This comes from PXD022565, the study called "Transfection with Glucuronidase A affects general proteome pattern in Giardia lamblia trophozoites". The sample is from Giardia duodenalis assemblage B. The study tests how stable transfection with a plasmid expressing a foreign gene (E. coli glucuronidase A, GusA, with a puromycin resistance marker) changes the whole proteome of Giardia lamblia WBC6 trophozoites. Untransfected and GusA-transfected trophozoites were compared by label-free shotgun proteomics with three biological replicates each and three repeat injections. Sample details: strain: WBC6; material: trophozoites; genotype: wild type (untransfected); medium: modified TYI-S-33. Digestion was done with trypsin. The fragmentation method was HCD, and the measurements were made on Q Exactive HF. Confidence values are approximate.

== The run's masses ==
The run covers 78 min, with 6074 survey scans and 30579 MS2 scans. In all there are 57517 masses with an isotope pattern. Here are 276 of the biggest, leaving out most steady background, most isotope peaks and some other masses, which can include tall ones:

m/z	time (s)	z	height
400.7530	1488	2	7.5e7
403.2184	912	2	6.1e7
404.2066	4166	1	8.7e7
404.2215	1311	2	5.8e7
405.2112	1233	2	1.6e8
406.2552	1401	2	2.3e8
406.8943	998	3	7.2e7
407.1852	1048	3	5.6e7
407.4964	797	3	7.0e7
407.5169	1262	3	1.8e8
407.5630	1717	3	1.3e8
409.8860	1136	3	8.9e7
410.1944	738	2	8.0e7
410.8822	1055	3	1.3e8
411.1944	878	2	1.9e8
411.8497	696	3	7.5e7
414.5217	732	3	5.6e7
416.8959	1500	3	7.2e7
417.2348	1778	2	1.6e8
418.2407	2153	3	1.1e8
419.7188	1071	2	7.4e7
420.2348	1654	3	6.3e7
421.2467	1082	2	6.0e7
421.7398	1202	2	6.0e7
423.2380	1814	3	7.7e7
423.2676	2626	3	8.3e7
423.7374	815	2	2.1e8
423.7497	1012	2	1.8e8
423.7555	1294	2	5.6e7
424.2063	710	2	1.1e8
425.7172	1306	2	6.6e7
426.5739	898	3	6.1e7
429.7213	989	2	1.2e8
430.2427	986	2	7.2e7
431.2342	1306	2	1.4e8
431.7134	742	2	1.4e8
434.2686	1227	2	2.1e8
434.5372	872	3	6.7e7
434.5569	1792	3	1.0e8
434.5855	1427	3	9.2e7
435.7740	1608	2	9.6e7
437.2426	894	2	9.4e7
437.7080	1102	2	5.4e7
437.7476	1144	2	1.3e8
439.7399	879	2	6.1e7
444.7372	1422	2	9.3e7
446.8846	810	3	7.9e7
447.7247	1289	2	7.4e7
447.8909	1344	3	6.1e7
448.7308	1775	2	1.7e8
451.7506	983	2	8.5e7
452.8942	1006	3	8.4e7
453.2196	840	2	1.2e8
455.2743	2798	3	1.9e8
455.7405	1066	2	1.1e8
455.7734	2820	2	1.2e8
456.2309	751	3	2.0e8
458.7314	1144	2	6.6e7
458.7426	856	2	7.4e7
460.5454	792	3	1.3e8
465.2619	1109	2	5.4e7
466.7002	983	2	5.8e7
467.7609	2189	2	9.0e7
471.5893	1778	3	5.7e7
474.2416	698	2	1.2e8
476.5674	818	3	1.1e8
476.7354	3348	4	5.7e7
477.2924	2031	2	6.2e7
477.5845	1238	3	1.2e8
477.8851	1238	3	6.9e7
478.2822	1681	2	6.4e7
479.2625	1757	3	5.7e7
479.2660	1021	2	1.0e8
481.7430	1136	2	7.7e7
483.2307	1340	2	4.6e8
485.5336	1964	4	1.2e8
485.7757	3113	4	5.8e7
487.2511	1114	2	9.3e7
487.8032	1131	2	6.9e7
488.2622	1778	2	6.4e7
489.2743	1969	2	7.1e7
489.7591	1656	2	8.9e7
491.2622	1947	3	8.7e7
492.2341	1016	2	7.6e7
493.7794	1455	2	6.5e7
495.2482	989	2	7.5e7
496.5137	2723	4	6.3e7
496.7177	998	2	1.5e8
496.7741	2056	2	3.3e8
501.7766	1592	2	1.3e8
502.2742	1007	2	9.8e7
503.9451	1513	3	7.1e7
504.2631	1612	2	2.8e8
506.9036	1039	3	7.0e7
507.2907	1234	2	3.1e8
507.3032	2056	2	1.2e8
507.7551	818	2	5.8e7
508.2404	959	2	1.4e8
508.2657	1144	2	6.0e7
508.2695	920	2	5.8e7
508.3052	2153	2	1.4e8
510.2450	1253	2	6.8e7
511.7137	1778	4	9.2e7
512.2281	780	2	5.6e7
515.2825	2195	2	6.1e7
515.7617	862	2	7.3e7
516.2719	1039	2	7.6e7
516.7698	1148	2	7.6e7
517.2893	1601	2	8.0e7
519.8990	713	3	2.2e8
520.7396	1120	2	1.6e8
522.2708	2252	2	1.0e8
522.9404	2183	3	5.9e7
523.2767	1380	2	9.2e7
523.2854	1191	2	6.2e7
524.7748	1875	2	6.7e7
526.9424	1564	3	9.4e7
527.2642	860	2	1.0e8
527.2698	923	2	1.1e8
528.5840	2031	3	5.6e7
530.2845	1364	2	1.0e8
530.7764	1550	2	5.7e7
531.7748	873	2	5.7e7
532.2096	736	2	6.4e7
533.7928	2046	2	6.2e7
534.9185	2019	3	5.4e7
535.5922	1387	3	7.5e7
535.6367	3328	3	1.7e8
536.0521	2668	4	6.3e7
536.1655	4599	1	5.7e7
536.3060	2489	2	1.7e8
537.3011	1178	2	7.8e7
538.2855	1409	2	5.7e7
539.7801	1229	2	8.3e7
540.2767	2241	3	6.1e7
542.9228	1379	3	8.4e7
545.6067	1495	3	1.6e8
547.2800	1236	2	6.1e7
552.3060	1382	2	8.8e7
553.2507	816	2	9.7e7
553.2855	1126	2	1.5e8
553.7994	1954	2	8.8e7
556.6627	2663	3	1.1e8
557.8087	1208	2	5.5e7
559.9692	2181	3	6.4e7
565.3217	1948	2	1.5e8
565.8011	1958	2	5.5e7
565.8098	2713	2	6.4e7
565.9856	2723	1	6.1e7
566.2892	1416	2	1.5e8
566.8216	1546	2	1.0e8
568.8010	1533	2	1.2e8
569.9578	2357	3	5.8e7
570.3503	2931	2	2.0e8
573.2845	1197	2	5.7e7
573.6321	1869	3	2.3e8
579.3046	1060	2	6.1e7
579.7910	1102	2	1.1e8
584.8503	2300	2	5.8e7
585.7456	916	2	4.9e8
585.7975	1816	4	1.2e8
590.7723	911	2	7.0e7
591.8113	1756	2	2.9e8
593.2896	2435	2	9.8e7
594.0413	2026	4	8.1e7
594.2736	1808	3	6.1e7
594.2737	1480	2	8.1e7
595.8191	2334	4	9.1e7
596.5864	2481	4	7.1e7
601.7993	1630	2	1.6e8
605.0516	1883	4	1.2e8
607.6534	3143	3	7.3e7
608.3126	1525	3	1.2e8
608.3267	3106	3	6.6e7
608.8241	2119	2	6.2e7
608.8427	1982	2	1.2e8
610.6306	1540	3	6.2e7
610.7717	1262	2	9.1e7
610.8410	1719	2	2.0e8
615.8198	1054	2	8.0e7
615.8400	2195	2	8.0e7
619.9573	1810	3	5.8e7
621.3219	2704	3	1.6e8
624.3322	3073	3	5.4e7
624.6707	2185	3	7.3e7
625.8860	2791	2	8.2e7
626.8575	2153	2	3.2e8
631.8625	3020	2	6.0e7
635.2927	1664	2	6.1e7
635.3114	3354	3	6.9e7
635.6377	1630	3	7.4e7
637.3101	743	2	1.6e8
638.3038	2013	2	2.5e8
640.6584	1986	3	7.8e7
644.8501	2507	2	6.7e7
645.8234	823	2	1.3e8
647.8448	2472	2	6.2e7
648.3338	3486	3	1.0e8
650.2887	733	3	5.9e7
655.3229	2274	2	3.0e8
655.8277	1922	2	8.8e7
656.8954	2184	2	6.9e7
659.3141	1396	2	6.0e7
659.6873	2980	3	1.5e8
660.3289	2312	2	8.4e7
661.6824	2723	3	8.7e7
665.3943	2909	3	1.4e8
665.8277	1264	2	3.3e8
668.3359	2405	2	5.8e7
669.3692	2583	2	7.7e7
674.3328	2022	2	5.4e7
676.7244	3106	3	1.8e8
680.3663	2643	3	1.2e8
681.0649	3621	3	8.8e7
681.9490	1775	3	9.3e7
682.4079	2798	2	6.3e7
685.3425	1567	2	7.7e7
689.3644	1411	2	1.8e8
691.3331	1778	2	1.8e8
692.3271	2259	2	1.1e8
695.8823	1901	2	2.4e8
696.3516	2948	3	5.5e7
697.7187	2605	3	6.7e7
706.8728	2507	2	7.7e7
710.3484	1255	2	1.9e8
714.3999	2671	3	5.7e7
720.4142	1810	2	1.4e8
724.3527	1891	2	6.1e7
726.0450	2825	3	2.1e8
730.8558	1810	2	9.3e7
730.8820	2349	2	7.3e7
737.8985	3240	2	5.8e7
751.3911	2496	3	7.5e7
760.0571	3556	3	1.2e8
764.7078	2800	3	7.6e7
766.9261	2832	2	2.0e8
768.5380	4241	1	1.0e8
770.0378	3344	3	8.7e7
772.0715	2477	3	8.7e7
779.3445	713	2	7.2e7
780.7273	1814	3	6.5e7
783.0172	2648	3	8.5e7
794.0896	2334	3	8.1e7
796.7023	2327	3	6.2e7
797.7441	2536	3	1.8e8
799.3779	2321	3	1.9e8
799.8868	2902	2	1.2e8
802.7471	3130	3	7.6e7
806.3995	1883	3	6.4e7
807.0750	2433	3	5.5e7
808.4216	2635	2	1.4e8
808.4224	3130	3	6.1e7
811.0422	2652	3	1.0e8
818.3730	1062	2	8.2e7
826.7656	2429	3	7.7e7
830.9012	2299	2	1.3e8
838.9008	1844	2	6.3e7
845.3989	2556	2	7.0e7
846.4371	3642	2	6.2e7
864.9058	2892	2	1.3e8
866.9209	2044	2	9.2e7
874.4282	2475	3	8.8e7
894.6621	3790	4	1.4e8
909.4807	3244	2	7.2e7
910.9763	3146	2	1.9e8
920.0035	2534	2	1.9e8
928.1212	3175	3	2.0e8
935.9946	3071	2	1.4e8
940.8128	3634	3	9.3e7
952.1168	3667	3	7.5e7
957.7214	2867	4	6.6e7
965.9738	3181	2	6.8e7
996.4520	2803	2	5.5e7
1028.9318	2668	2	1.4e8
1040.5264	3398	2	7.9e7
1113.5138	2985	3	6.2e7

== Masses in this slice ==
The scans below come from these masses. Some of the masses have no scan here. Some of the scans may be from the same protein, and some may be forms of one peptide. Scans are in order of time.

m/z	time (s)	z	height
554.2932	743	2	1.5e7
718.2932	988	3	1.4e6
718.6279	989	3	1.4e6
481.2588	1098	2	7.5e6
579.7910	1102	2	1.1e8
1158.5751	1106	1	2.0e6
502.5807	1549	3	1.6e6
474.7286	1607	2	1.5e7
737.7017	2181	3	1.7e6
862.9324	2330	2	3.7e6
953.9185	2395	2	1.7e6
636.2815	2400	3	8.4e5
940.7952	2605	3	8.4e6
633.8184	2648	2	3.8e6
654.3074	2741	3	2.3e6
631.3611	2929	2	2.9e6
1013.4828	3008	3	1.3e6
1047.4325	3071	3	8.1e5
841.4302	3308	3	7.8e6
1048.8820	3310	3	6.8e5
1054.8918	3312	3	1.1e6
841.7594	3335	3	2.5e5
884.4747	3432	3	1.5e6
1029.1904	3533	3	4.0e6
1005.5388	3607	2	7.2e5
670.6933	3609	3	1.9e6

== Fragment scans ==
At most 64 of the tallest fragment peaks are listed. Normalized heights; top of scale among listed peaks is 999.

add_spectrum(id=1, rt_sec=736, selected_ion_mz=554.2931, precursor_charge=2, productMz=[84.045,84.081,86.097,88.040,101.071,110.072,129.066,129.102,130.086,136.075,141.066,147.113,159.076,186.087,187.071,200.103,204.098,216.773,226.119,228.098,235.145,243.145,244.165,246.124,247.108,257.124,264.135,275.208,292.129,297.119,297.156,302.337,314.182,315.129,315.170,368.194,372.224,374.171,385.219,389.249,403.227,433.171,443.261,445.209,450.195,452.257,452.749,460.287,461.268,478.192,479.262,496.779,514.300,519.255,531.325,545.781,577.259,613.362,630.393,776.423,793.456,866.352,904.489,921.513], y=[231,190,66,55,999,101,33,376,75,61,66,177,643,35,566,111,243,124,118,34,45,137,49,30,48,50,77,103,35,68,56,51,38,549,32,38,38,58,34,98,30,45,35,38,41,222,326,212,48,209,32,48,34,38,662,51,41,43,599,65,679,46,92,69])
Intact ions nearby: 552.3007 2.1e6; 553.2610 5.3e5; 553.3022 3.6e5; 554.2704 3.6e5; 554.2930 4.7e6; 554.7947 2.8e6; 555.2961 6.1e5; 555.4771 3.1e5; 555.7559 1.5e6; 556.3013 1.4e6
Rank 1: DAQYVAANKK
Match confidence: high, 99%
What each peak is: 84.045: Q-NH3 immonium, 84.081: K-NH3 immonium, 88.040: a1, 101.071: Q immonium, 129.102: y1-H2O, 130.086: y1-NH3, 136.075: Y immonium, 147.113: y1, 159.076: a2, 186.087: AN internal, 187.071: b2, 200.103: AQ internal, 243.145: NK internal, 257.124: AAN internal, 264.135: QY-CO internal, 275.208: y2, 292.129: QY internal, 297.119: b3-H2O, 314.182: ANK internal, 315.129: b3, 372.224: y3-NH3, 385.219: AANK internal, 389.249: y3, 443.261: y4-NH3, 450.195: a4, 452.749: y8-NH3++, 460.287: y4, 478.192: b4, 496.779: y9++, 514.300: y5-NH3, 531.325: y5, 545.781: parent-NH3++, 577.259: b5, 613.362: y6-NH3, 630.393: y6, 776.423: y7-NH3, 793.456: y7, 904.489: y8-NH3, 921.513: y8

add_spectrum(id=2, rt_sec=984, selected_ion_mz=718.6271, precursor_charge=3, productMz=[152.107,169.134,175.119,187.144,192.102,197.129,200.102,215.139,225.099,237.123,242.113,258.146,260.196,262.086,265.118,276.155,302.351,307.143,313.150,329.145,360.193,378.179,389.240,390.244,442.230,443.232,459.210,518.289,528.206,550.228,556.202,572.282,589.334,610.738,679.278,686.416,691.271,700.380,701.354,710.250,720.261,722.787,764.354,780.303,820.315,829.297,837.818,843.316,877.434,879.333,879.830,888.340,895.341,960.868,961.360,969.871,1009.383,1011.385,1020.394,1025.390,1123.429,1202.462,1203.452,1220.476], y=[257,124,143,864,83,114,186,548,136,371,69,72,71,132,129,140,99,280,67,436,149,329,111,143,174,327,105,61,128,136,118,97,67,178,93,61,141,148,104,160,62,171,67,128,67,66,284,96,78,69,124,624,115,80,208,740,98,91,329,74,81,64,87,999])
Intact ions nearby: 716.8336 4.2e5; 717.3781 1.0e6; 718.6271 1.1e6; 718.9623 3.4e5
Rank 1: LTYTDDSHPNNGGAC(cam)GDAC(cam)K as its M+1 isotope
Match confidence: high, 99%
What each peak is: 187.144: a2, 197.129: b2-H2O, 215.139: b2, 225.099: SH internal, 237.123: TY-CO internal, 265.118: TY internal, 307.143: y2, 360.193: b3-H2O, 378.179: y3, 550.228: y5, 610.738: y12++, 679.278: y13++, 722.787: y14++, 780.303: y15++, 820.315: y8-H2O, 829.297: y16-NH3++, 837.818: y16++, 879.830: b17-NH3++, 888.340: b17++, 895.341: y9, 960.868: y18-H2O++, 961.360: y18-NH3++, 969.871: y18++, 1009.383: y10, 1011.385: y19-H2O++, 1020.394: y19++, 1123.429: y11, 1202.462: y12-H2O, 1203.452: y12-NH3, 1220.476: y12

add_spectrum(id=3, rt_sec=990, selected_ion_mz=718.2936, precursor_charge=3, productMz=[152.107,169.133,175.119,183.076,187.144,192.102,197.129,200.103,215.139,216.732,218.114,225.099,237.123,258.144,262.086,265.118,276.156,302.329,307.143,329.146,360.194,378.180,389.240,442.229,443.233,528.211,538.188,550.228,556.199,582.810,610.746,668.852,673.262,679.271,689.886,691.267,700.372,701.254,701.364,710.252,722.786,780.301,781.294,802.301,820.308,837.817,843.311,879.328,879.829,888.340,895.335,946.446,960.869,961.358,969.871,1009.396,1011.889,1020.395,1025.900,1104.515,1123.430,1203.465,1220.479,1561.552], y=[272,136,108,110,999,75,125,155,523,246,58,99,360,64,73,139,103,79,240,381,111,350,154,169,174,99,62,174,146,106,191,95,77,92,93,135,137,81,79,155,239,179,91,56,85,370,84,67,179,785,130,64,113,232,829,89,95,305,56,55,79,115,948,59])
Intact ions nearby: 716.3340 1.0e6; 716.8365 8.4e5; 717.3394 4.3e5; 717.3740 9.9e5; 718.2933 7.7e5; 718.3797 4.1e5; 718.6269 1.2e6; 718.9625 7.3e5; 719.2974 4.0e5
Rank 1: LTYTDDSHPNNGGAC(cam)GDAC(cam)K
Match confidence: high, 99%
What each peak is: 187.144: a2, 197.129: b2-H2O, 215.139: b2, 225.099: SH internal, 237.123: TY-CO internal, 265.118: TY internal, 307.143: y2, 360.194: b3-H2O, 378.180: y3, 550.228: y5, 610.746: y12++, 679.271: y13++, 710.252: y6, 722.786: y14++, 780.301: y15++, 781.294: y7, 820.308: y8-H2O, 837.817: y16++, 879.829: b17-NH3++, 888.340: b17++, 895.335: y9, 960.869: y18-H2O++, 961.358: y18-NH3++, 969.871: y18++, 1011.889: y19-NH3++, 1020.395: y19++, 1123.430: y11, 1220.479: y12

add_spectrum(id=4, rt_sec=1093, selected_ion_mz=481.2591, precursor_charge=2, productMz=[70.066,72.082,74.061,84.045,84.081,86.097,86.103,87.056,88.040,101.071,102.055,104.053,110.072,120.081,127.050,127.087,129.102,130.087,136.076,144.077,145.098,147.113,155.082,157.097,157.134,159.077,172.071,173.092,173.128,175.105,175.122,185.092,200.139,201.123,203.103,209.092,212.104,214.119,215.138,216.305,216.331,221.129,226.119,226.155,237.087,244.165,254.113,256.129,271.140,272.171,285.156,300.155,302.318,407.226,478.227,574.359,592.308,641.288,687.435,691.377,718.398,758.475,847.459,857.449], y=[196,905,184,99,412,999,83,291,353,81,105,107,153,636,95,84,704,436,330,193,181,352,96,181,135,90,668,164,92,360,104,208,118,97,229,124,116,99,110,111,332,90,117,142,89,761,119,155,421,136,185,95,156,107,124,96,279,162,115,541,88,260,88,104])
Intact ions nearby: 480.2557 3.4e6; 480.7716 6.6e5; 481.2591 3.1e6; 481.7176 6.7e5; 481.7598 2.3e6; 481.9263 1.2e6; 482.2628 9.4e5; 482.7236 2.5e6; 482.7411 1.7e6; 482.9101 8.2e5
Rank 1: NGVVNAYPK
Match confidence: high, 99%
Protein: Methionine aminopeptidase 2 (QR46_0158, A0A132P0H6)
What each peak is: 70.066: P immonium, 72.082: V immonium, 84.081: K-NH3 immonium, 87.056: a1, 129.102: y1-H2O, 130.087: y1-NH3, 136.076: Y immonium, 144.077: a2, 147.113: y1, 172.071: b2, 226.155: y2-H2O, 244.165: y2, 254.113: b3-NH3, 271.140: b3, 285.156: VNA internal, 407.226: y3, 592.308: y5, 691.377: y6, 847.459: y8

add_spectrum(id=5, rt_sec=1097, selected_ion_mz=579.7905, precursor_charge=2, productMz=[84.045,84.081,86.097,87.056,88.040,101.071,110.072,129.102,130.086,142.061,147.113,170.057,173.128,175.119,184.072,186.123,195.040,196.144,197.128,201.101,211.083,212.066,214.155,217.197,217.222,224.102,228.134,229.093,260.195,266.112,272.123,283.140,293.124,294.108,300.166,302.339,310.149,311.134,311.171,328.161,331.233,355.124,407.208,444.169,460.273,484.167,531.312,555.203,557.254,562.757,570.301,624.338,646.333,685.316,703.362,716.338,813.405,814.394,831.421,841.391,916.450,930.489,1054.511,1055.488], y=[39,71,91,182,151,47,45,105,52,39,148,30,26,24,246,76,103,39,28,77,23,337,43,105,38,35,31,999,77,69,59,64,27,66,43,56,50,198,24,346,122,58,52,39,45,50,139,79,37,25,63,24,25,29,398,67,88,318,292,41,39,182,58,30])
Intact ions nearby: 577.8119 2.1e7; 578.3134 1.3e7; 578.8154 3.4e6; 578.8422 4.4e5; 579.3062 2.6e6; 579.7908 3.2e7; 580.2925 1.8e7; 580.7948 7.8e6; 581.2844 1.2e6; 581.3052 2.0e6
Rank 1: NNVQGDAEALK
Match confidence: high, 99%
What each peak is: 84.045: E-H2O immonium, 84.081: K-NH3 immonium, 86.097: L/I immonium, 87.056: a1, 88.040: D immonium, 101.071: Q immonium, 129.102: y1-H2O, 130.086: y1-NH3, 147.113: y1, 211.083: b2-H2O, 212.066: b2-NH3, 228.134: VQ internal, 229.093: b2, 260.195: y2, 272.123: AEA internal, 300.166: a3, 310.149: b3-H2O, 311.134: b3-NH3, 328.161: b3, 331.233: y3, 407.208: y8-H2O++, 460.273: y4, 531.312: y5, 646.333: y6, 703.362: y7, 813.405: y8-H2O, 814.394: y8-NH3, 831.421: y8, 930.489: y9

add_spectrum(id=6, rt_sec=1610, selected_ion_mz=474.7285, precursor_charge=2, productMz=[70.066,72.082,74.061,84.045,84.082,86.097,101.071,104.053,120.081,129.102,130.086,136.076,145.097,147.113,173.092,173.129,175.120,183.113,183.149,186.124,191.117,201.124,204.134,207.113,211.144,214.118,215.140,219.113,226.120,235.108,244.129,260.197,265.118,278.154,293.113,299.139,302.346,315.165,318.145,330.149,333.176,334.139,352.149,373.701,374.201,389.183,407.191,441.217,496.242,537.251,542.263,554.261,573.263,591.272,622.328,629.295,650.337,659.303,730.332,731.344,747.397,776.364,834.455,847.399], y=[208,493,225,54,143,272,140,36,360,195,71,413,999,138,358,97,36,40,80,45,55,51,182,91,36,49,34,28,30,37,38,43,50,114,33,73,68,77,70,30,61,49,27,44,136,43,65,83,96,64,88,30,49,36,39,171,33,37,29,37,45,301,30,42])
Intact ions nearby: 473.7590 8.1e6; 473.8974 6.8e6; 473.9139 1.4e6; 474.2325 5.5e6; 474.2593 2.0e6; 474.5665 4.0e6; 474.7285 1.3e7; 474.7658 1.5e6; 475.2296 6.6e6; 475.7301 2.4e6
Rank 1: TAFSTYMK
Match confidence: high, 99%
What each peak is: 74.061: a1, 84.082: K-NH3 immonium, 104.053: M immonium, 120.081: F immonium, 129.102: y1-H2O, 130.086: y1-NH3, 136.076: Y immonium, 145.097: a2, 147.113: y1, 173.092: b2, 191.117: AF-CO internal, 207.113: FS-CO internal, 219.113: AF internal, 235.108: FS internal, 265.118: TY internal, 278.154: y2, 334.139: STY-H2O internal, 352.149: STY internal, 389.183: b4-H2O, 407.191: b4, 441.217: y3, 542.263: y4, 629.295: y5, 776.364: y6, 847.399: y7

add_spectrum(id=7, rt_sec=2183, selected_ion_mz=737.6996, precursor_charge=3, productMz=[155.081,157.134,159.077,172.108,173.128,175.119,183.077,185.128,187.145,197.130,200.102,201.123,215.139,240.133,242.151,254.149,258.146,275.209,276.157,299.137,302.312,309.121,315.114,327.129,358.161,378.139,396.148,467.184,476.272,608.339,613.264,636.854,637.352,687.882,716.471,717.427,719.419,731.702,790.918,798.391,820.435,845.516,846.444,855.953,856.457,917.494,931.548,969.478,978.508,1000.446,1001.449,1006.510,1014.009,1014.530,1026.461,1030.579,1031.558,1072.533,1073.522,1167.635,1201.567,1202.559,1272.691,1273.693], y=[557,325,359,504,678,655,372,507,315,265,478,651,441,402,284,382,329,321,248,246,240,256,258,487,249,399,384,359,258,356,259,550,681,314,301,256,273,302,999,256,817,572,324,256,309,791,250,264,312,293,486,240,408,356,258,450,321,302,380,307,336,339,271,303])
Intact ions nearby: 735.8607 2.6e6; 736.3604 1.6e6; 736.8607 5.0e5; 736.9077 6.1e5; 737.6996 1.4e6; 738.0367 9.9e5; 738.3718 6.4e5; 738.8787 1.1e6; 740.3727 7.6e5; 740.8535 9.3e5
Rank 1: QAGSSAEPSTQHIEAGLASLEK
Match confidence: fairly high, 90%
What each peak is: 172.108: a2, 183.077: b2-NH3, 200.102: b2, 242.151: AGL internal, 258.146: y2-H2O, 276.157: y2, 327.129: b4-NH3, 476.272: y4, 613.264: b7-H2O, 731.702: parent-H2O+++, 790.918: y15++, 846.444: y16-H2O++, 917.494: y9, 969.478: y19-NH3++, 1006.510: y20++, 1026.461: b11-H2O, 1030.579: y10, 1167.635: y11

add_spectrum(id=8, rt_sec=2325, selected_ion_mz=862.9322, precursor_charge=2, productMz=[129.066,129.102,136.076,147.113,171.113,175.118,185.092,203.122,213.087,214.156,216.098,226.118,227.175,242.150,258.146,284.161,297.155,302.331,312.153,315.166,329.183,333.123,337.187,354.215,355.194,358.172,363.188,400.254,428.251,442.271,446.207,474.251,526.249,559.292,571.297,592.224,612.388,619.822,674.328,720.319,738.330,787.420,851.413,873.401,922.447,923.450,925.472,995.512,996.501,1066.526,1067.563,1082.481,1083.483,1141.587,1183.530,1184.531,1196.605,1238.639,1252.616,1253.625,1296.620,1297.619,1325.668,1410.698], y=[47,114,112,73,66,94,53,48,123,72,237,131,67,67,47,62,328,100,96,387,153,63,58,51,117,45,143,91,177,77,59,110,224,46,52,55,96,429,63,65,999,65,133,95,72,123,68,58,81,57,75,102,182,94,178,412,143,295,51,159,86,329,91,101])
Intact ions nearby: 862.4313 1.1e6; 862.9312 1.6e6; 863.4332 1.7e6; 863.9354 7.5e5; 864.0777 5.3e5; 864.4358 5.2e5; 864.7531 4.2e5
Rank 1: VSQILTC(cam)AIPDYSEK as its M+1 isotope
Match confidence: high, 99%
What each peak is: 129.102: y1-H2O, 136.076: Y immonium, 147.113: y1, 258.146: y2-H2O, 297.155: b3-H2O, 315.166: b3, 329.183: SQI internal, 333.123: TC(cam)A internal, 363.188: y3, 400.254: a4, 428.251: b4, 446.207: LTC(cam)A internal, 526.249: y4, 592.224: PDYSE internal, 720.319: y6-H2O, 738.330: y6, 851.413: y7, 922.447: y8, 923.450: y8 M+1, 1082.481: y9, 1083.483: y9 M+1, 1183.530: y10, 1184.531: y10 M+1, 1296.620: y11, 1297.619: y11 M+1

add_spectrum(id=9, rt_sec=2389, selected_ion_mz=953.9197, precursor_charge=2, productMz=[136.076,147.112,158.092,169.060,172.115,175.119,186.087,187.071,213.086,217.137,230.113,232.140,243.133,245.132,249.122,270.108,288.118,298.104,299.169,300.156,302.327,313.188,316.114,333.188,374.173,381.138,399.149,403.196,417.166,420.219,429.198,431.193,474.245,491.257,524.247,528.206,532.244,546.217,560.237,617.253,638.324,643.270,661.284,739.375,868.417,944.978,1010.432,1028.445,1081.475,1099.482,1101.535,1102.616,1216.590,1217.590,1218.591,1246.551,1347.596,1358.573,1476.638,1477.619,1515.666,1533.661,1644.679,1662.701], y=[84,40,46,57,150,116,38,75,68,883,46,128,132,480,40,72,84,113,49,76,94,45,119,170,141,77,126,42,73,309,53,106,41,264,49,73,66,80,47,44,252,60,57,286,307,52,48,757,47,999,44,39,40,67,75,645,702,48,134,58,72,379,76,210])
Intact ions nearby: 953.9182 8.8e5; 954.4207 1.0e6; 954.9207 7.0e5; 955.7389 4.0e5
Rank 1: MLEGETFAC(cam)ETFASTGR
Match confidence: high, 99%
Protein: Methionine aminopeptidase 2 (QR46_0158, A0A132P0H6)
What each peak is: 158.092: y1-NH3, 169.060: EG-H2O internal, 175.119: y1, 187.071: EG internal, 217.137: a2, 232.140: y2, 243.133: LE internal, 245.132: b2, 249.122: TF internal, 270.108: GET-H2O internal, 288.118: GET internal, 298.104: EGE-H2O internal, 300.156: LEG internal, 316.114: EGE internal, 333.188: y3, 374.173: b3, 403.196: y4-NH3, 420.219: y4, 429.198: LEGE internal, 431.193: b4, 491.257: y5, 532.244: a5, 560.237: b5, 638.324: y6, 643.270: b6-H2O, 661.284: b6, 739.375: y7, 868.417: y8, 1010.432: y9-H2O, 1028.445: y9, 1081.475: y10-H2O, 1099.482: y10, 1246.551: y11, 1347.596: y12, 1476.638: y13, 1533.661: y14, 1644.679: y15-H2O, 1662.701: y15

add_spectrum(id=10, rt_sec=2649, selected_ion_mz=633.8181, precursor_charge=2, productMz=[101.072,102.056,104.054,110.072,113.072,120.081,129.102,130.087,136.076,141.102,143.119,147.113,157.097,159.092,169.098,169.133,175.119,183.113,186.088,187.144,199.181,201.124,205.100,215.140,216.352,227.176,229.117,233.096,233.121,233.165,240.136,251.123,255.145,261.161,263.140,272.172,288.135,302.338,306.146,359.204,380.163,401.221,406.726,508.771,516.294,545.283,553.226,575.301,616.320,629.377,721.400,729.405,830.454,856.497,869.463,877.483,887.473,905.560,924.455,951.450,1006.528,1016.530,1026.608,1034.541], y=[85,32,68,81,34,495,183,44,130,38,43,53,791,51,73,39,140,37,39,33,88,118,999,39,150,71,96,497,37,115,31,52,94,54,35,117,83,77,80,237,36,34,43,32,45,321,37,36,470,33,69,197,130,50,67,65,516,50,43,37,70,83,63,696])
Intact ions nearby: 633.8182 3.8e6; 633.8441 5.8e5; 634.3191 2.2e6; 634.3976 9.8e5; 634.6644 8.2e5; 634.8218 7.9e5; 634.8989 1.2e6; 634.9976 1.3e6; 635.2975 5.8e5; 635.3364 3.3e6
Rank 1: TMFGTLAWSPR
Match confidence: high, 99%
Protein: Methionine aminopeptidase 2 (QR46_0158, A0A132P0H6)
What each peak is: 104.054: M immonium, 120.081: F immonium, 159.092: W immonium, 175.119: y1, 187.144: TL-CO internal, 205.100: a2, 215.140: TL internal, 233.096: b2, 255.145: y2-NH3, 272.172: y2, 288.135: FGT-H2O internal, 306.146: FGT internal, 359.204: y3, 380.163: b3, 406.726: y7-H2O++, 508.771: y9-H2O++, 545.283: y4, 616.320: y5, 729.405: y6, 830.454: y7, 869.463: y8-H2O, 887.473: y8, 1016.530: y9-H2O, 1034.541: y9

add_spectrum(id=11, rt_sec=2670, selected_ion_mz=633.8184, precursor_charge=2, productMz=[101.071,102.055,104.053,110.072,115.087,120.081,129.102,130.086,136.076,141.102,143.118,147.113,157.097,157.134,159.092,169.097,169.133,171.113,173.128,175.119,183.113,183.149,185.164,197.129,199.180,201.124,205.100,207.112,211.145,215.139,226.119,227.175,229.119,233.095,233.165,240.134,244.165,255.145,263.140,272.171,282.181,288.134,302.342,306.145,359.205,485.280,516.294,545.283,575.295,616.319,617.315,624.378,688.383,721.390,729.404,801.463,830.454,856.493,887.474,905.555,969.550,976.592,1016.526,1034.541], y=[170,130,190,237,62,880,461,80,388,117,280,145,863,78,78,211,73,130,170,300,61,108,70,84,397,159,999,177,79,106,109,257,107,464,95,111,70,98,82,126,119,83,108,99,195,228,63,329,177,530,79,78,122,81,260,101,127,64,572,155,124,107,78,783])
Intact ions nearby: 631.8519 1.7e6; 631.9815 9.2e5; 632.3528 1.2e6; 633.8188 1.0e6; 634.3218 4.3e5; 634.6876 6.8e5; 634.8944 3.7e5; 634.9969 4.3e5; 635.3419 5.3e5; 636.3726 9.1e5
Same precursor as scan 10 and at about the same time. Recurring here: scan 10's y2, y3, y4, y5, y6, y7, y8 and y9.
Rank 1: TMFGTLAWSPR
Match confidence: high, 99%
Protein: Methionine aminopeptidase 2 (QR46_0158, A0A132P0H6)
What each peak is: 104.053: M immonium, 120.081: F immonium, 159.092: W immonium, 175.119: y1, 197.129: TL-H2O internal, 205.100: a2, 215.139: TL internal, 233.095: b2, 255.145: y2-NH3, 272.171: y2, 288.134: FGT-H2O internal, 306.145: FGT internal, 359.205: y3, 545.283: y4, 616.319: y5, 729.404: y6, 830.454: y7, 887.474: y8, 1016.526: y9-H2O, 1034.541: y9

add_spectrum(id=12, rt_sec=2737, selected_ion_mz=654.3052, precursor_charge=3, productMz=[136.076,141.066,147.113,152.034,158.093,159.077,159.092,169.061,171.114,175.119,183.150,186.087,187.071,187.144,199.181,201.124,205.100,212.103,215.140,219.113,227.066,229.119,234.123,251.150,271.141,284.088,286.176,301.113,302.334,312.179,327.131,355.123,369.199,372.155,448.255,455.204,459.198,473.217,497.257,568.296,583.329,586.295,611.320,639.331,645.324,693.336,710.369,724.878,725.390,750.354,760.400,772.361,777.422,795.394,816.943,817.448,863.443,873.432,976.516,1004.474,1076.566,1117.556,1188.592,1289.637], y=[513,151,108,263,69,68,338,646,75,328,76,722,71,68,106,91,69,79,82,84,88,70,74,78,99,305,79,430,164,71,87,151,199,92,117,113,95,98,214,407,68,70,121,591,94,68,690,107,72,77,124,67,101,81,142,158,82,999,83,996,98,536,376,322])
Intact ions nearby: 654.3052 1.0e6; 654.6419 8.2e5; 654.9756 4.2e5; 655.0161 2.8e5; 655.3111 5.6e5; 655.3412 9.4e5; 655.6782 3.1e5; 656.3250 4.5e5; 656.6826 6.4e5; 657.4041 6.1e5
Rank 1: GQDAGGWTALMYAAAQGHR
Match confidence: high, 99%
What each peak is: 136.076: Y immonium, 158.093: a2, 159.077: DA-CO internal, 159.092: W immonium, 169.061: b2-NH3, 175.119: y1, 186.087: b2, 187.071: DA internal, 271.141: AAQ internal, 284.088: b3-NH3, 286.176: TAL internal, 301.113: b3, 312.179: y2, 355.123: b4-NH3, 369.199: y3, 372.155: b4, 497.257: y4, 568.296: y5, 639.331: y6, 645.324: y12++, 693.336: y7-NH3, 710.369: y7, 873.432: y8, 1004.474: y9, 1117.556: y10, 1188.592: y11, 1289.637: y12

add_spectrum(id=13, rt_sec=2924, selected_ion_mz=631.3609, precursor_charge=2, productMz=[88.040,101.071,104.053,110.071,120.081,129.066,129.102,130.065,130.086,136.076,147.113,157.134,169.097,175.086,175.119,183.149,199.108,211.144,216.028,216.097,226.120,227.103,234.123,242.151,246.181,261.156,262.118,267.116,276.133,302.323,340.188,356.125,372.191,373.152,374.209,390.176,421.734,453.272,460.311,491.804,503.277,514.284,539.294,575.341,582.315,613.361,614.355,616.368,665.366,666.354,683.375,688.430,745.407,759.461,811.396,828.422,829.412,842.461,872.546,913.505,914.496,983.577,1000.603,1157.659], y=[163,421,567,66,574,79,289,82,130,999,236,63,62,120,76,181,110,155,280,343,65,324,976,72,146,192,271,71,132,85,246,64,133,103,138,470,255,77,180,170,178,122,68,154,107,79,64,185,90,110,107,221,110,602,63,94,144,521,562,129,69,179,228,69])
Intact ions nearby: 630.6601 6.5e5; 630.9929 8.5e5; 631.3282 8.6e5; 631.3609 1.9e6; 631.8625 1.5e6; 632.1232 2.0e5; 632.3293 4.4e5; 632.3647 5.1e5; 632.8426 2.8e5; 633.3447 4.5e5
Rank 1: NFQLALDTLVK
Match confidence: high, 99%
Protein: Methionine aminopeptidase 2 (QR46_0158, A0A132P0H6)
What each peak is: 88.040: D immonium, 101.071: Q immonium, 120.081: F immonium, 129.102: y1-H2O, 130.086: y1-NH3, 147.113: y1, 234.123: a2, 246.181: y2, 262.118: b2, 373.152: b3-NH3, 390.176: b3, 460.311: y4, 491.804: y9-H2O++, 575.341: y5, 688.430: y6, 759.461: y7, 872.546: y8, 983.577: y9-NH3, 1000.603: y9
Probably co-isolated: TNVGTPLYMAPELLENK [z=3] - 216.097: b2, 261.156: y2, 616.368: y5, 683.375: b7, 745.407: y6, 842.461: y7

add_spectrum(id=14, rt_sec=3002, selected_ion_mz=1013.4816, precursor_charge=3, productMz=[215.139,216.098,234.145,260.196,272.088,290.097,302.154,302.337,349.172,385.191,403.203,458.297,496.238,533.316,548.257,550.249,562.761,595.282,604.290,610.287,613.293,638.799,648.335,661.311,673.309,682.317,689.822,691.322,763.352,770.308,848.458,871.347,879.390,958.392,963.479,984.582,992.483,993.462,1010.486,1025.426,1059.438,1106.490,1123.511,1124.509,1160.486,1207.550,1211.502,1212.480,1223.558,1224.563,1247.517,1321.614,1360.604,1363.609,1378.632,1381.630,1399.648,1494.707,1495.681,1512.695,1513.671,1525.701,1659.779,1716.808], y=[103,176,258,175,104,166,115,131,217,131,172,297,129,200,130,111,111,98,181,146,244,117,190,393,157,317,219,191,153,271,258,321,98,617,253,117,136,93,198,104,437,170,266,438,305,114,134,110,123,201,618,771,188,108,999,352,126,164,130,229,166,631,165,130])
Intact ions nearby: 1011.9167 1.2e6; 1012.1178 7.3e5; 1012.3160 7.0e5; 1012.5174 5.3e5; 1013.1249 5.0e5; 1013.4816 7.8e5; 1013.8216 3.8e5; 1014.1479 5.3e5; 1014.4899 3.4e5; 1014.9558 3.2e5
Rank 1: ELSGAHAGSSLNTSSIFGPTC(cam)DSLDC(cam)ILK as its M+1 isotope
Match confidence: high, 99%
What each peak is: 215.139: a2, 216.098: NT internal, 260.196: y2, 533.316: y4, 562.761: b12++, 595.282: b6, 604.290: b13-H2O++, 613.293: b13++, 648.335: y5, 661.311: y11++, 689.822: y12++, 691.322: b15-H2O++, 763.352: y13++, 848.458: y7, 879.390: b10-H2O, 963.479: y8, 992.483: b11-H2O, 1010.486: b11, 1106.490: y9-NH3, 1123.511: y9, 1124.509: y9 M+1, 1207.550: b13-H2O, 1224.563: y10, 1321.614: y11, 1360.604: y12-H2O, 1378.632: y12, 1381.630: b15-H2O, 1399.648: b15, 1494.707: b16-H2O, 1495.681: b16-NH3, 1525.701: y13, 1659.779: b17, 1716.808: b18

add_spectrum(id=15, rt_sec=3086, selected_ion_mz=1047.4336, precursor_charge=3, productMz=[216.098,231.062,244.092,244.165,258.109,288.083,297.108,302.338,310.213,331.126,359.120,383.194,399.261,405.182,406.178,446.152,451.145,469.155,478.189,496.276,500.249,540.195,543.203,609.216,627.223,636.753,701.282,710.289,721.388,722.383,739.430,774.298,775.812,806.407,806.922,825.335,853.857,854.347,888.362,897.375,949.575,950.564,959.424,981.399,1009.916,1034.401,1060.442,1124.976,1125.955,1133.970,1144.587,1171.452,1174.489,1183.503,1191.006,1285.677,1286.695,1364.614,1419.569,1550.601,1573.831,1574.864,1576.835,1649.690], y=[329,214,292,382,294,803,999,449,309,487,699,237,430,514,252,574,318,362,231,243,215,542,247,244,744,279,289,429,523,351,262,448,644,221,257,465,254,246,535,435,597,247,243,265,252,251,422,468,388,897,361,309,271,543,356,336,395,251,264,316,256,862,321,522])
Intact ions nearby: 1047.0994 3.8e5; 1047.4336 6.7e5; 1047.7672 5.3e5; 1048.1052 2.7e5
Rank 1: SGC(cam)HTSQFEHTFMVGSWGTEVFSAGDDY as its M+1 isotope
Match confidence: high, 99%
Protein: Methionine aminopeptidase 2 (QR46_0158, A0A132P0H6)
What each peak is: 216.098: SQ internal, 231.062: DD internal, 244.092: AGD internal, 288.083: GDD internal, 297.108: y2, 331.126: SAGD internal, 359.120: AGDD internal, 451.145: y4-H2O, 469.155: y4, 540.195: y5, 543.203: b5, 609.216: y6-H2O, 627.223: y6, 636.753: b11++, 701.282: b12-H2O++, 710.289: b12++, 774.298: y7, 775.812: b13++, 825.335: b14++, 853.857: b15++, 888.362: b16-H2O++, 897.375: b16++, 981.399: b17-H2O++, 1009.916: b18-H2O++, 1034.401: b9, 1060.442: b19-H2O++, 1124.976: b20-H2O++, 1133.970: b20++, 1171.452: b10, 1174.489: b21-H2O++, 1183.503: b21++, 1419.569: b12, 1550.601: b13, 1649.690: b14

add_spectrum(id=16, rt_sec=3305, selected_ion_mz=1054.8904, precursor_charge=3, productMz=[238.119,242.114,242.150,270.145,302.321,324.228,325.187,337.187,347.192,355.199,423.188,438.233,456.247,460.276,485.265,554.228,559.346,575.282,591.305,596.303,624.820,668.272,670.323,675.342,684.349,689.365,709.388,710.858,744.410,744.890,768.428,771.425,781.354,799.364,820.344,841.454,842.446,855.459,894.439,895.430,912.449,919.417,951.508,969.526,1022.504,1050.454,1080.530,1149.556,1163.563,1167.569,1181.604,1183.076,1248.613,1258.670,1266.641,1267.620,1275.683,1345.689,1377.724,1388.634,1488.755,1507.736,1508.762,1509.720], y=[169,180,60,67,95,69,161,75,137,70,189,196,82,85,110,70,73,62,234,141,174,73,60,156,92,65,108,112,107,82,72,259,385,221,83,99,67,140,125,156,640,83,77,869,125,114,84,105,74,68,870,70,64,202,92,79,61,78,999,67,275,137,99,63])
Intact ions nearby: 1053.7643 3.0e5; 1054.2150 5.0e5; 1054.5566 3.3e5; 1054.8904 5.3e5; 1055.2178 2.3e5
Rank 1: EPVDMNILP(ox)ASVTASIQPVPDPTPDVIAEK as its M+3 isotope
Match confidence: low, 60%
Runners-up: EPVDMNILPASVTASIQP(ox)VPDPTPDVIAEK as its M+3 isotope - very low, 30%
The doubt is over which residue is modified.
What each peak is for the leading candidate: 242.150: IQ internal, 325.187: QPV internal, 347.192: y3, 423.188: b4-H2O, 460.276: y4, 485.265: y9++, 554.228: b5-H2O, 559.346: y5, 591.305: y11++, 668.272: b6-H2O, 670.323: PVDMNI internal, 689.365: y13++, 771.425: y7, 781.354: b7-H2O, 799.364: b7, 894.439: b8-H2O, 895.430: b8-NH3, 912.449: b8, 951.508: y9-H2O, 969.526: y9, 1181.604: y11, 1377.724: y13, 1488.755: y14-NH3

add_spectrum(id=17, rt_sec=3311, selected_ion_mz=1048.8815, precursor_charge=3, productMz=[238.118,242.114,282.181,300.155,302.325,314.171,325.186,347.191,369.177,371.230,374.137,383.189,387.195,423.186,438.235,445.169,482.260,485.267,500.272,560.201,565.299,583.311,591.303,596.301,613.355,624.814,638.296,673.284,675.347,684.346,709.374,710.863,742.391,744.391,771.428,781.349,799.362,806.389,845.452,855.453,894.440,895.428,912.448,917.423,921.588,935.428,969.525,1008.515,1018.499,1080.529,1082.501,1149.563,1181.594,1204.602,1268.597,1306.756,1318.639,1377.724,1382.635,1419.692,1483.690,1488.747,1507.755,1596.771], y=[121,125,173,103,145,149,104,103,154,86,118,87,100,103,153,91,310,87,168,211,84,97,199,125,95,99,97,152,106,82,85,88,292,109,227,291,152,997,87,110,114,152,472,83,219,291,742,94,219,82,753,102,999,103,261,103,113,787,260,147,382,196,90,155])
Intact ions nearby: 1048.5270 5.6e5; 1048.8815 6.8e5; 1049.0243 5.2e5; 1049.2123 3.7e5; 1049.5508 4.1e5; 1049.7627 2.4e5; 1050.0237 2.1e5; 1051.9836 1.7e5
Rank 1: EPVDMNILPASVTASIQPVPDPTPDVIAEK as its M+1 isotope
Match confidence: fairly high, 90%
What each peak is: 282.181: LPA internal, 314.171: IAE internal, 325.186: QPV internal, 347.191: y3, 423.186: b4-H2O, 485.267: y9++, 591.303: y11++, 744.391: y14-H2O++, 771.428: y7, 781.349: b7-H2O, 799.362: b7, 855.453: y8-NH3, 894.440: b8-H2O, 895.428: b8-NH3, 912.448: b8, 969.525: y9, 1080.529: b10, 1149.563: b11-H2O, 1181.594: y11, 1377.724: y13, 1488.747: y14-NH3, 1507.755: b15-H2O

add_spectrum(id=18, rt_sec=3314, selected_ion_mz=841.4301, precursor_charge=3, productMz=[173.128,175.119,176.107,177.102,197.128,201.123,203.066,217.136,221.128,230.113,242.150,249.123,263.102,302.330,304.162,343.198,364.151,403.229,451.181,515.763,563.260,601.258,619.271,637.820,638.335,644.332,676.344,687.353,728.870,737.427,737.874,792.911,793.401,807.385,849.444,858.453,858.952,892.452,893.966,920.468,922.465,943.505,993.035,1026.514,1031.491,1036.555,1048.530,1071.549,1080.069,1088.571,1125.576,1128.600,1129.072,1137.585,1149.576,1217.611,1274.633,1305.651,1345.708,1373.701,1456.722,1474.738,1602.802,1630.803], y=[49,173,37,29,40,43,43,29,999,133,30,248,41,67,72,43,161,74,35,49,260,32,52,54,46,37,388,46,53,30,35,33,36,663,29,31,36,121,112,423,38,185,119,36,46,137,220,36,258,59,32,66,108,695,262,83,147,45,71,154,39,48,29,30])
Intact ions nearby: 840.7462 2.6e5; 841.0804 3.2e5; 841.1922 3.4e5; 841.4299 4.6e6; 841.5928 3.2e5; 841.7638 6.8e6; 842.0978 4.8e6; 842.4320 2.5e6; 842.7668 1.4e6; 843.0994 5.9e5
Rank 1: TFDSSVVRPVEGVTQLMLC(cam)VER
Match confidence: high, 99%
What each peak is: 173.128: VT-CO internal, 175.119: y1, 197.128: PV internal, 201.123: VT internal, 203.066: DS internal, 221.128: a2, 230.113: TQ internal, 242.150: QL internal, 249.123: b2, 263.102: FD internal, 304.162: y2, 343.198: TQL internal, 364.151: b3, 403.229: y3, 451.181: b4, 515.763: y8-H2O++, 563.260: y4, 619.271: b6-H2O, 637.820: b12++, 644.332: y11-H2O++, 676.344: y5, 687.353: b13++, 728.870: b14-H2O++, 737.874: b14++, 792.911: b15-H2O++, 793.401: b15-NH3++, 807.385: y6, 849.444: b16-H2O++, 858.453: b16++, 858.952: b16++ M+1, 892.452: b8, 893.966: y15++, 920.468: y7, 943.505: y16++, 993.035: y17++, 1031.491: y8-NH3, 1036.555: y18++, 1048.530: y8, 1071.549: b10-NH3, 1080.069: y19++, 1088.571: b10, 1129.072: y20-NH3++, 1137.585: y20++, 1149.576: y9, 1217.611: b11, 1274.633: b12, 1305.651: y11, 1345.708: a13, 1373.701: b13, 1456.722: b14-H2O, 1474.738: b14, 1602.802: b15, 1630.803: y14

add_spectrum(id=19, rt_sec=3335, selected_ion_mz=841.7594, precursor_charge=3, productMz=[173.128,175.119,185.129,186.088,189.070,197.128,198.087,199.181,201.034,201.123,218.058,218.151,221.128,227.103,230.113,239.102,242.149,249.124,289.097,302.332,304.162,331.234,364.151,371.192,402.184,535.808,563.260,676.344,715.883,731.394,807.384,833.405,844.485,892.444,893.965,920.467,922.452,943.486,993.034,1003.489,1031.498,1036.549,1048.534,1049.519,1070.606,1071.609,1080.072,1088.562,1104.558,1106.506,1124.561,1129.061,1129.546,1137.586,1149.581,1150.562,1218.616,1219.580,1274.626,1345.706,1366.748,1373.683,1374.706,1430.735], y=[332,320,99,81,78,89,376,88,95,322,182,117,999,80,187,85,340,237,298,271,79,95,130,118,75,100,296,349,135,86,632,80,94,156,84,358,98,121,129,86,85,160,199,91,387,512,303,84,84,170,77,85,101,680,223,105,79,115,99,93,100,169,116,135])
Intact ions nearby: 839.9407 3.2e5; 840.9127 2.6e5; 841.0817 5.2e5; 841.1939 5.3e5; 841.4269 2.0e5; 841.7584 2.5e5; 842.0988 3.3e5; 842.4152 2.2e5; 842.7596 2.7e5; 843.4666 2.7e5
Rank 1: TFDSSVVRPVEGVTQLMLC(cam)VER as its M+1 isotope
Match confidence: high, 99%
What each peak is: 173.128: VT-CO internal, 175.119: y1, 197.128: PV internal, 201.123: VT internal, 221.128: a2, 230.113: TQ internal, 242.149: QL internal, 249.124: b2, 304.162: y2, 364.151: b3, 563.260: y4, 676.344: y5, 807.384: y6, 892.444: b8, 893.965: y15++, 920.467: y7, 943.486: y16++, 993.034: y17++, 1031.498: y8-NH3, 1036.549: y18++, 1048.534: y8, 1080.072: y19++, 1088.562: b10, 1129.061: y20-NH3++, 1137.586: y20++, 1149.581: y9, 1274.626: b12, 1345.706: a13, 1373.683: b13

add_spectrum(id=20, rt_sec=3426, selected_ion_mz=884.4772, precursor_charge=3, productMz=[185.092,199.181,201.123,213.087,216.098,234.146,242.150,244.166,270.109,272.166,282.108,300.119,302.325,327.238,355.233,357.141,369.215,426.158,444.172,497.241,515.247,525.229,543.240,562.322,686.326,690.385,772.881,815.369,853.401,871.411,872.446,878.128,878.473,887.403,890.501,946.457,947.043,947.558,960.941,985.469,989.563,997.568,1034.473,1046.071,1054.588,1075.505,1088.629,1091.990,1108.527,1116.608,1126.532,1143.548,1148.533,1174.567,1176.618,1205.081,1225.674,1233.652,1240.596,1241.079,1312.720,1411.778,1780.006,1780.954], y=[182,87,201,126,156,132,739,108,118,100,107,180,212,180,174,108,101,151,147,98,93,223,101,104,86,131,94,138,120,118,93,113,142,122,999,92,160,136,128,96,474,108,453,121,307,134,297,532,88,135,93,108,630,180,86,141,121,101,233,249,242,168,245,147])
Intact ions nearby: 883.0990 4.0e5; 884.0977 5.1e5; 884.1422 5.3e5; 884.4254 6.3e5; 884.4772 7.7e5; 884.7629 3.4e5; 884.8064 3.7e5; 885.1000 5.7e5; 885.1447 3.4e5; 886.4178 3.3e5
Rank 1: SPDGSVNTLPSAIVSHVVSLQSQLSK as its M+1 isotope
Match confidence: high, 99%
What each peak is: 185.092: b2, 201.123: SL internal, 213.087: PD internal, 216.098: NT internal, 234.146: y2, 242.150: LQ internal, 270.109: PDG internal, 282.108: b3-H2O, 300.119: b3, 357.141: b4, 369.215: LPSA internal, 426.158: b5-H2O, 444.172: b5, 515.247: a6, 525.229: b6-H2O, 543.240: b6, 562.322: y5, 690.385: y6, 772.881: b16-H2O++, 853.401: b9-H2O, 871.411: b9, 872.446: b18-NH3++, 878.128: parent-H2O+++, 878.473: parent-NH3+++, 890.501: y8, 947.043: y18++, 989.563: y9, 997.568: y19++, 1046.071: y20-NH3++, 1054.588: y20++, 1088.629: y10, 1108.527: b12-H2O, 1126.532: b12, 1225.674: y11, 1233.652: y24++, 1312.720: y12, 1411.778: y13, 1780.006: y17

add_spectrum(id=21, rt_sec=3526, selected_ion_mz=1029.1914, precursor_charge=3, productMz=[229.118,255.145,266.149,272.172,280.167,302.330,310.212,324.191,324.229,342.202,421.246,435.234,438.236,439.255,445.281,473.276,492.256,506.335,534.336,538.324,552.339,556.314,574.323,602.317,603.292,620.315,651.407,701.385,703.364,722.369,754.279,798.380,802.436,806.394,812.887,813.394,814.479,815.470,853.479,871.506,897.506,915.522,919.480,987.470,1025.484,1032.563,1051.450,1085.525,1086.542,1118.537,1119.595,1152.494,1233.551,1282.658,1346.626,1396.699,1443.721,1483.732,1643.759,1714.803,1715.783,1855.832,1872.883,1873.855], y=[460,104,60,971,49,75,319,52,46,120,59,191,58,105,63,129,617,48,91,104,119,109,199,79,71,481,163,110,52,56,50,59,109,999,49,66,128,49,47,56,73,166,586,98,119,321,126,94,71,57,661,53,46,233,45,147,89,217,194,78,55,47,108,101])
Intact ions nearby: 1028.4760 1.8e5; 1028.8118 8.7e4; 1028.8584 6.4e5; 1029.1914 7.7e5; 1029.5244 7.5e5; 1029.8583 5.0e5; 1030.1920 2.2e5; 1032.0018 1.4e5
Rank 1: EVLPIVYTPTVGTAC(cam)SNYSLLWQGYPR as its M+1 isotope
Match confidence: high, 99%
What each peak is: 229.118: b2, 255.145: y2-NH3, 272.172: y2, 310.212: VLP internal, 324.191: b3-H2O, 324.229: LPI internal, 342.202: b3, 421.246: b4-H2O, 435.234: y3, 439.255: b4, 473.276: PIVY internal, 492.256: y4, 552.339: b5, 574.323: PIVYT internal, 603.292: y5-NH3, 620.315: y5, 651.407: b6, 806.394: y6, 897.506: b8-H2O, 915.522: b8, 919.480: y7, 1032.563: y8, 1085.525: y19++, 1119.595: y9, 1282.658: y10, 1396.699: y11, 1483.732: y12, 1643.759: y13, 1714.803: y14, 1855.832: y16-NH3, 1872.883: y16

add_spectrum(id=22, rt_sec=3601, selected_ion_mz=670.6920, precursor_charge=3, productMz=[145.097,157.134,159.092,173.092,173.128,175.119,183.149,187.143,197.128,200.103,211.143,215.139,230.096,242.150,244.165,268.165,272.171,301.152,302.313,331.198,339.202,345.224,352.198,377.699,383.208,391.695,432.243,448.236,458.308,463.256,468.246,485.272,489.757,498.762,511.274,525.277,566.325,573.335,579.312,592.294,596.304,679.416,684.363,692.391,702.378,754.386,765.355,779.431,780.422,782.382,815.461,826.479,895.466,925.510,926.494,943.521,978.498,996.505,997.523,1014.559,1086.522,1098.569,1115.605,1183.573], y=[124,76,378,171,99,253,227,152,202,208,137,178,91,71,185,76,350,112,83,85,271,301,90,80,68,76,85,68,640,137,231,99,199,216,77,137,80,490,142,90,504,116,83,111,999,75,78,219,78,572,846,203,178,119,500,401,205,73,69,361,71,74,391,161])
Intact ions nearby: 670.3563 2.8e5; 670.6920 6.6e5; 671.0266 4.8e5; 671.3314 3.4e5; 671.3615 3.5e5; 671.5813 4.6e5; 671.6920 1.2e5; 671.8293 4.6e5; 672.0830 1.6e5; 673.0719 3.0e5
Rank 1: PLQEQWLTAQLEDLGLR
Match confidence: high, 99%
What each peak is: 145.097: TA-CO internal, 159.092: W immonium, 173.092: TA internal, 175.119: y1, 183.149: a2, 187.143: LT-CO internal, 197.128: LT-H2O internal, 200.103: AQ internal, 211.143: b2, 215.139: LT internal, 242.150: LQ internal, 301.152: TAQ internal, 339.202: b3, 345.224: y3, 458.308: y4, 463.256: y8-H2O++, 468.246: b4, 573.335: y5, 596.304: b5, 684.363: y6-H2O, 702.378: y6, 754.386: a6, 765.355: b6-NH3, 782.382: b6, 815.461: y7, 895.466: b7, 925.510: y8-H2O, 926.494: y8-NH3, 943.521: y8, 978.498: b8-H2O, 996.505: b8, 997.523: y9-NH3, 1014.559: y9, 1098.569: y10-NH3, 1115.605: y10

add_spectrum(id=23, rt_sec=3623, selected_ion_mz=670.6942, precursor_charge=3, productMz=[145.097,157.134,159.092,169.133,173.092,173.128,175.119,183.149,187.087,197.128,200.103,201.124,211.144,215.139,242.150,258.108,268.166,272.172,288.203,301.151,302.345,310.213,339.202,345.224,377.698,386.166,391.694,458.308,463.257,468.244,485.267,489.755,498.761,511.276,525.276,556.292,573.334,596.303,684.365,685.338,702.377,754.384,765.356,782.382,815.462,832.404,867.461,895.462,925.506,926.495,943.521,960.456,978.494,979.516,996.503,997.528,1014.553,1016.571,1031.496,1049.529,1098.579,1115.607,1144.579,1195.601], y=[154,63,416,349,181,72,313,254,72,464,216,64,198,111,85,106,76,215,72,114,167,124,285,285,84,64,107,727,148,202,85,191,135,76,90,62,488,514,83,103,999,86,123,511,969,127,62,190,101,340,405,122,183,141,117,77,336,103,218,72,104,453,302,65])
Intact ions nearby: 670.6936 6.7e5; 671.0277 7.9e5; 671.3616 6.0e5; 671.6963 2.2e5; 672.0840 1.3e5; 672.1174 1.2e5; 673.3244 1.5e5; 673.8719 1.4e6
Same precursor as scan 22 and at about the same time. Recurring here: that scan's y3, y4, y5, y6, y7, y8, y9 and y10.
Rank 1: PLQEQWLTAQLEDLGLR
Match confidence: high, 99%
What each peak is: 145.097: TA-CO internal, 159.092: W immonium, 173.092: TA internal, 175.119: y1, 183.149: a2, 197.128: LT-H2O internal, 200.103: AQ internal, 211.144: b2, 215.139: LT internal, 242.150: LQ internal, 258.108: QE internal, 288.203: y2, 301.151: TAQ internal, 339.202: b3, 345.224: y3, 386.166: QEQ internal, 458.308: y4, 463.257: y8-H2O++, 468.244: b4, 573.334: y5, 596.303: b5, 684.365: y6-H2O, 702.377: y6, 754.384: a6, 765.356: b6-NH3, 782.382: b6, 815.462: y7, 895.462: b7, 925.506: y8-H2O, 926.495: y8-NH3, 943.521: y8, 978.494: b8-H2O, 997.528: y9-NH3, 1014.553: y9, 1098.579: y10-NH3, 1115.607: y10, 1195.601: b10

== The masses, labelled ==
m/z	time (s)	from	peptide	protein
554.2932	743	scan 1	DAQYVAANKK	-
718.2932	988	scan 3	LTYTDDSHPNNGGAC(cam)GDAC(cam)K	-
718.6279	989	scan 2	LTYTDDSHPNNGGAC(cam)GDAC(cam)K as its M+1 isotope	-
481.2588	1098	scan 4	NGVVNAYPK	Methionine aminopeptidase 2 (A0A132P0H6)
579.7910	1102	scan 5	NNVQGDAEALK	-
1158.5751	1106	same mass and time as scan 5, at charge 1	NNVQGDAEALK	-
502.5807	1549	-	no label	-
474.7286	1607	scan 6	TAFSTYMK	-
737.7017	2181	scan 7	QAGSSAEPSTQHIEAGLASLEK	-
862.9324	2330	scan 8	VSQILTC(cam)AIPDYSEK as its M+1 isotope	-
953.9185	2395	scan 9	MLEGETFAC(cam)ETFASTGR	Methionine aminopeptidase 2 (A0A132P0H6)
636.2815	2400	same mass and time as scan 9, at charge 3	MLEGETFAC(cam)ETFASTGR	Methionine aminopeptidase 2 (A0A132P0H6)
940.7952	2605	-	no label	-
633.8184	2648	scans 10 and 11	TMFGTLAWSPR	Methionine aminopeptidase 2 (A0A132P0H6)
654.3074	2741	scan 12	GQDAGGWTALMYAAAQGHR	-
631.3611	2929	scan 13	NFQLALDTLVK	Methionine aminopeptidase 2 (A0A132P0H6)
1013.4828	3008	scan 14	ELSGAHAGSSLNTSSIFGPTC(cam)DSLDC(cam)ILK as its M+1 isotope	-
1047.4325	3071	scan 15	SGC(cam)HTSQFEHTFMVGSWGTEVFSAGDDY as its M+1 isotope	Methionine aminopeptidase 2 (A0A132P0H6)
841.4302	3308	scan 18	TFDSSVVRPVEGVTQLMLC(cam)VER	-
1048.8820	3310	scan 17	EPVDMNILPASVTASIQPVPDPTPDVIAEK as its M+1 isotope	-
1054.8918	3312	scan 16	EPVDMNILP(ox)ASVTASIQPVPDPTPDVIAEK as its M+3 isotope (site uncertain)	-
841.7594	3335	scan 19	TFDSSVVRPVEGVTQLMLC(cam)VER as its M+1 isotope	-
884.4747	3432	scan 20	SPDGSVNTLPSAIVSHVVSLQSQLSK as its M+1 isotope	-
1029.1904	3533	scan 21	EVLPIVYTPTVGTAC(cam)SNYSLLWQGYPR as its M+1 isotope	-
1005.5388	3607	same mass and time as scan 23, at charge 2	PLQEQWLTAQLEDLGLR	-
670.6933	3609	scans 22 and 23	PLQEQWLTAQLEDLGLR	-

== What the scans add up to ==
- Scans 4, 9, 10, 11, 13 and 15: 5 peptides of Methionine aminopeptidase 2 (QR46_0158, A0A132P0H6). These scans cover residues 316-332, 373-383, 392-411 and 416-443 of its 443 residues.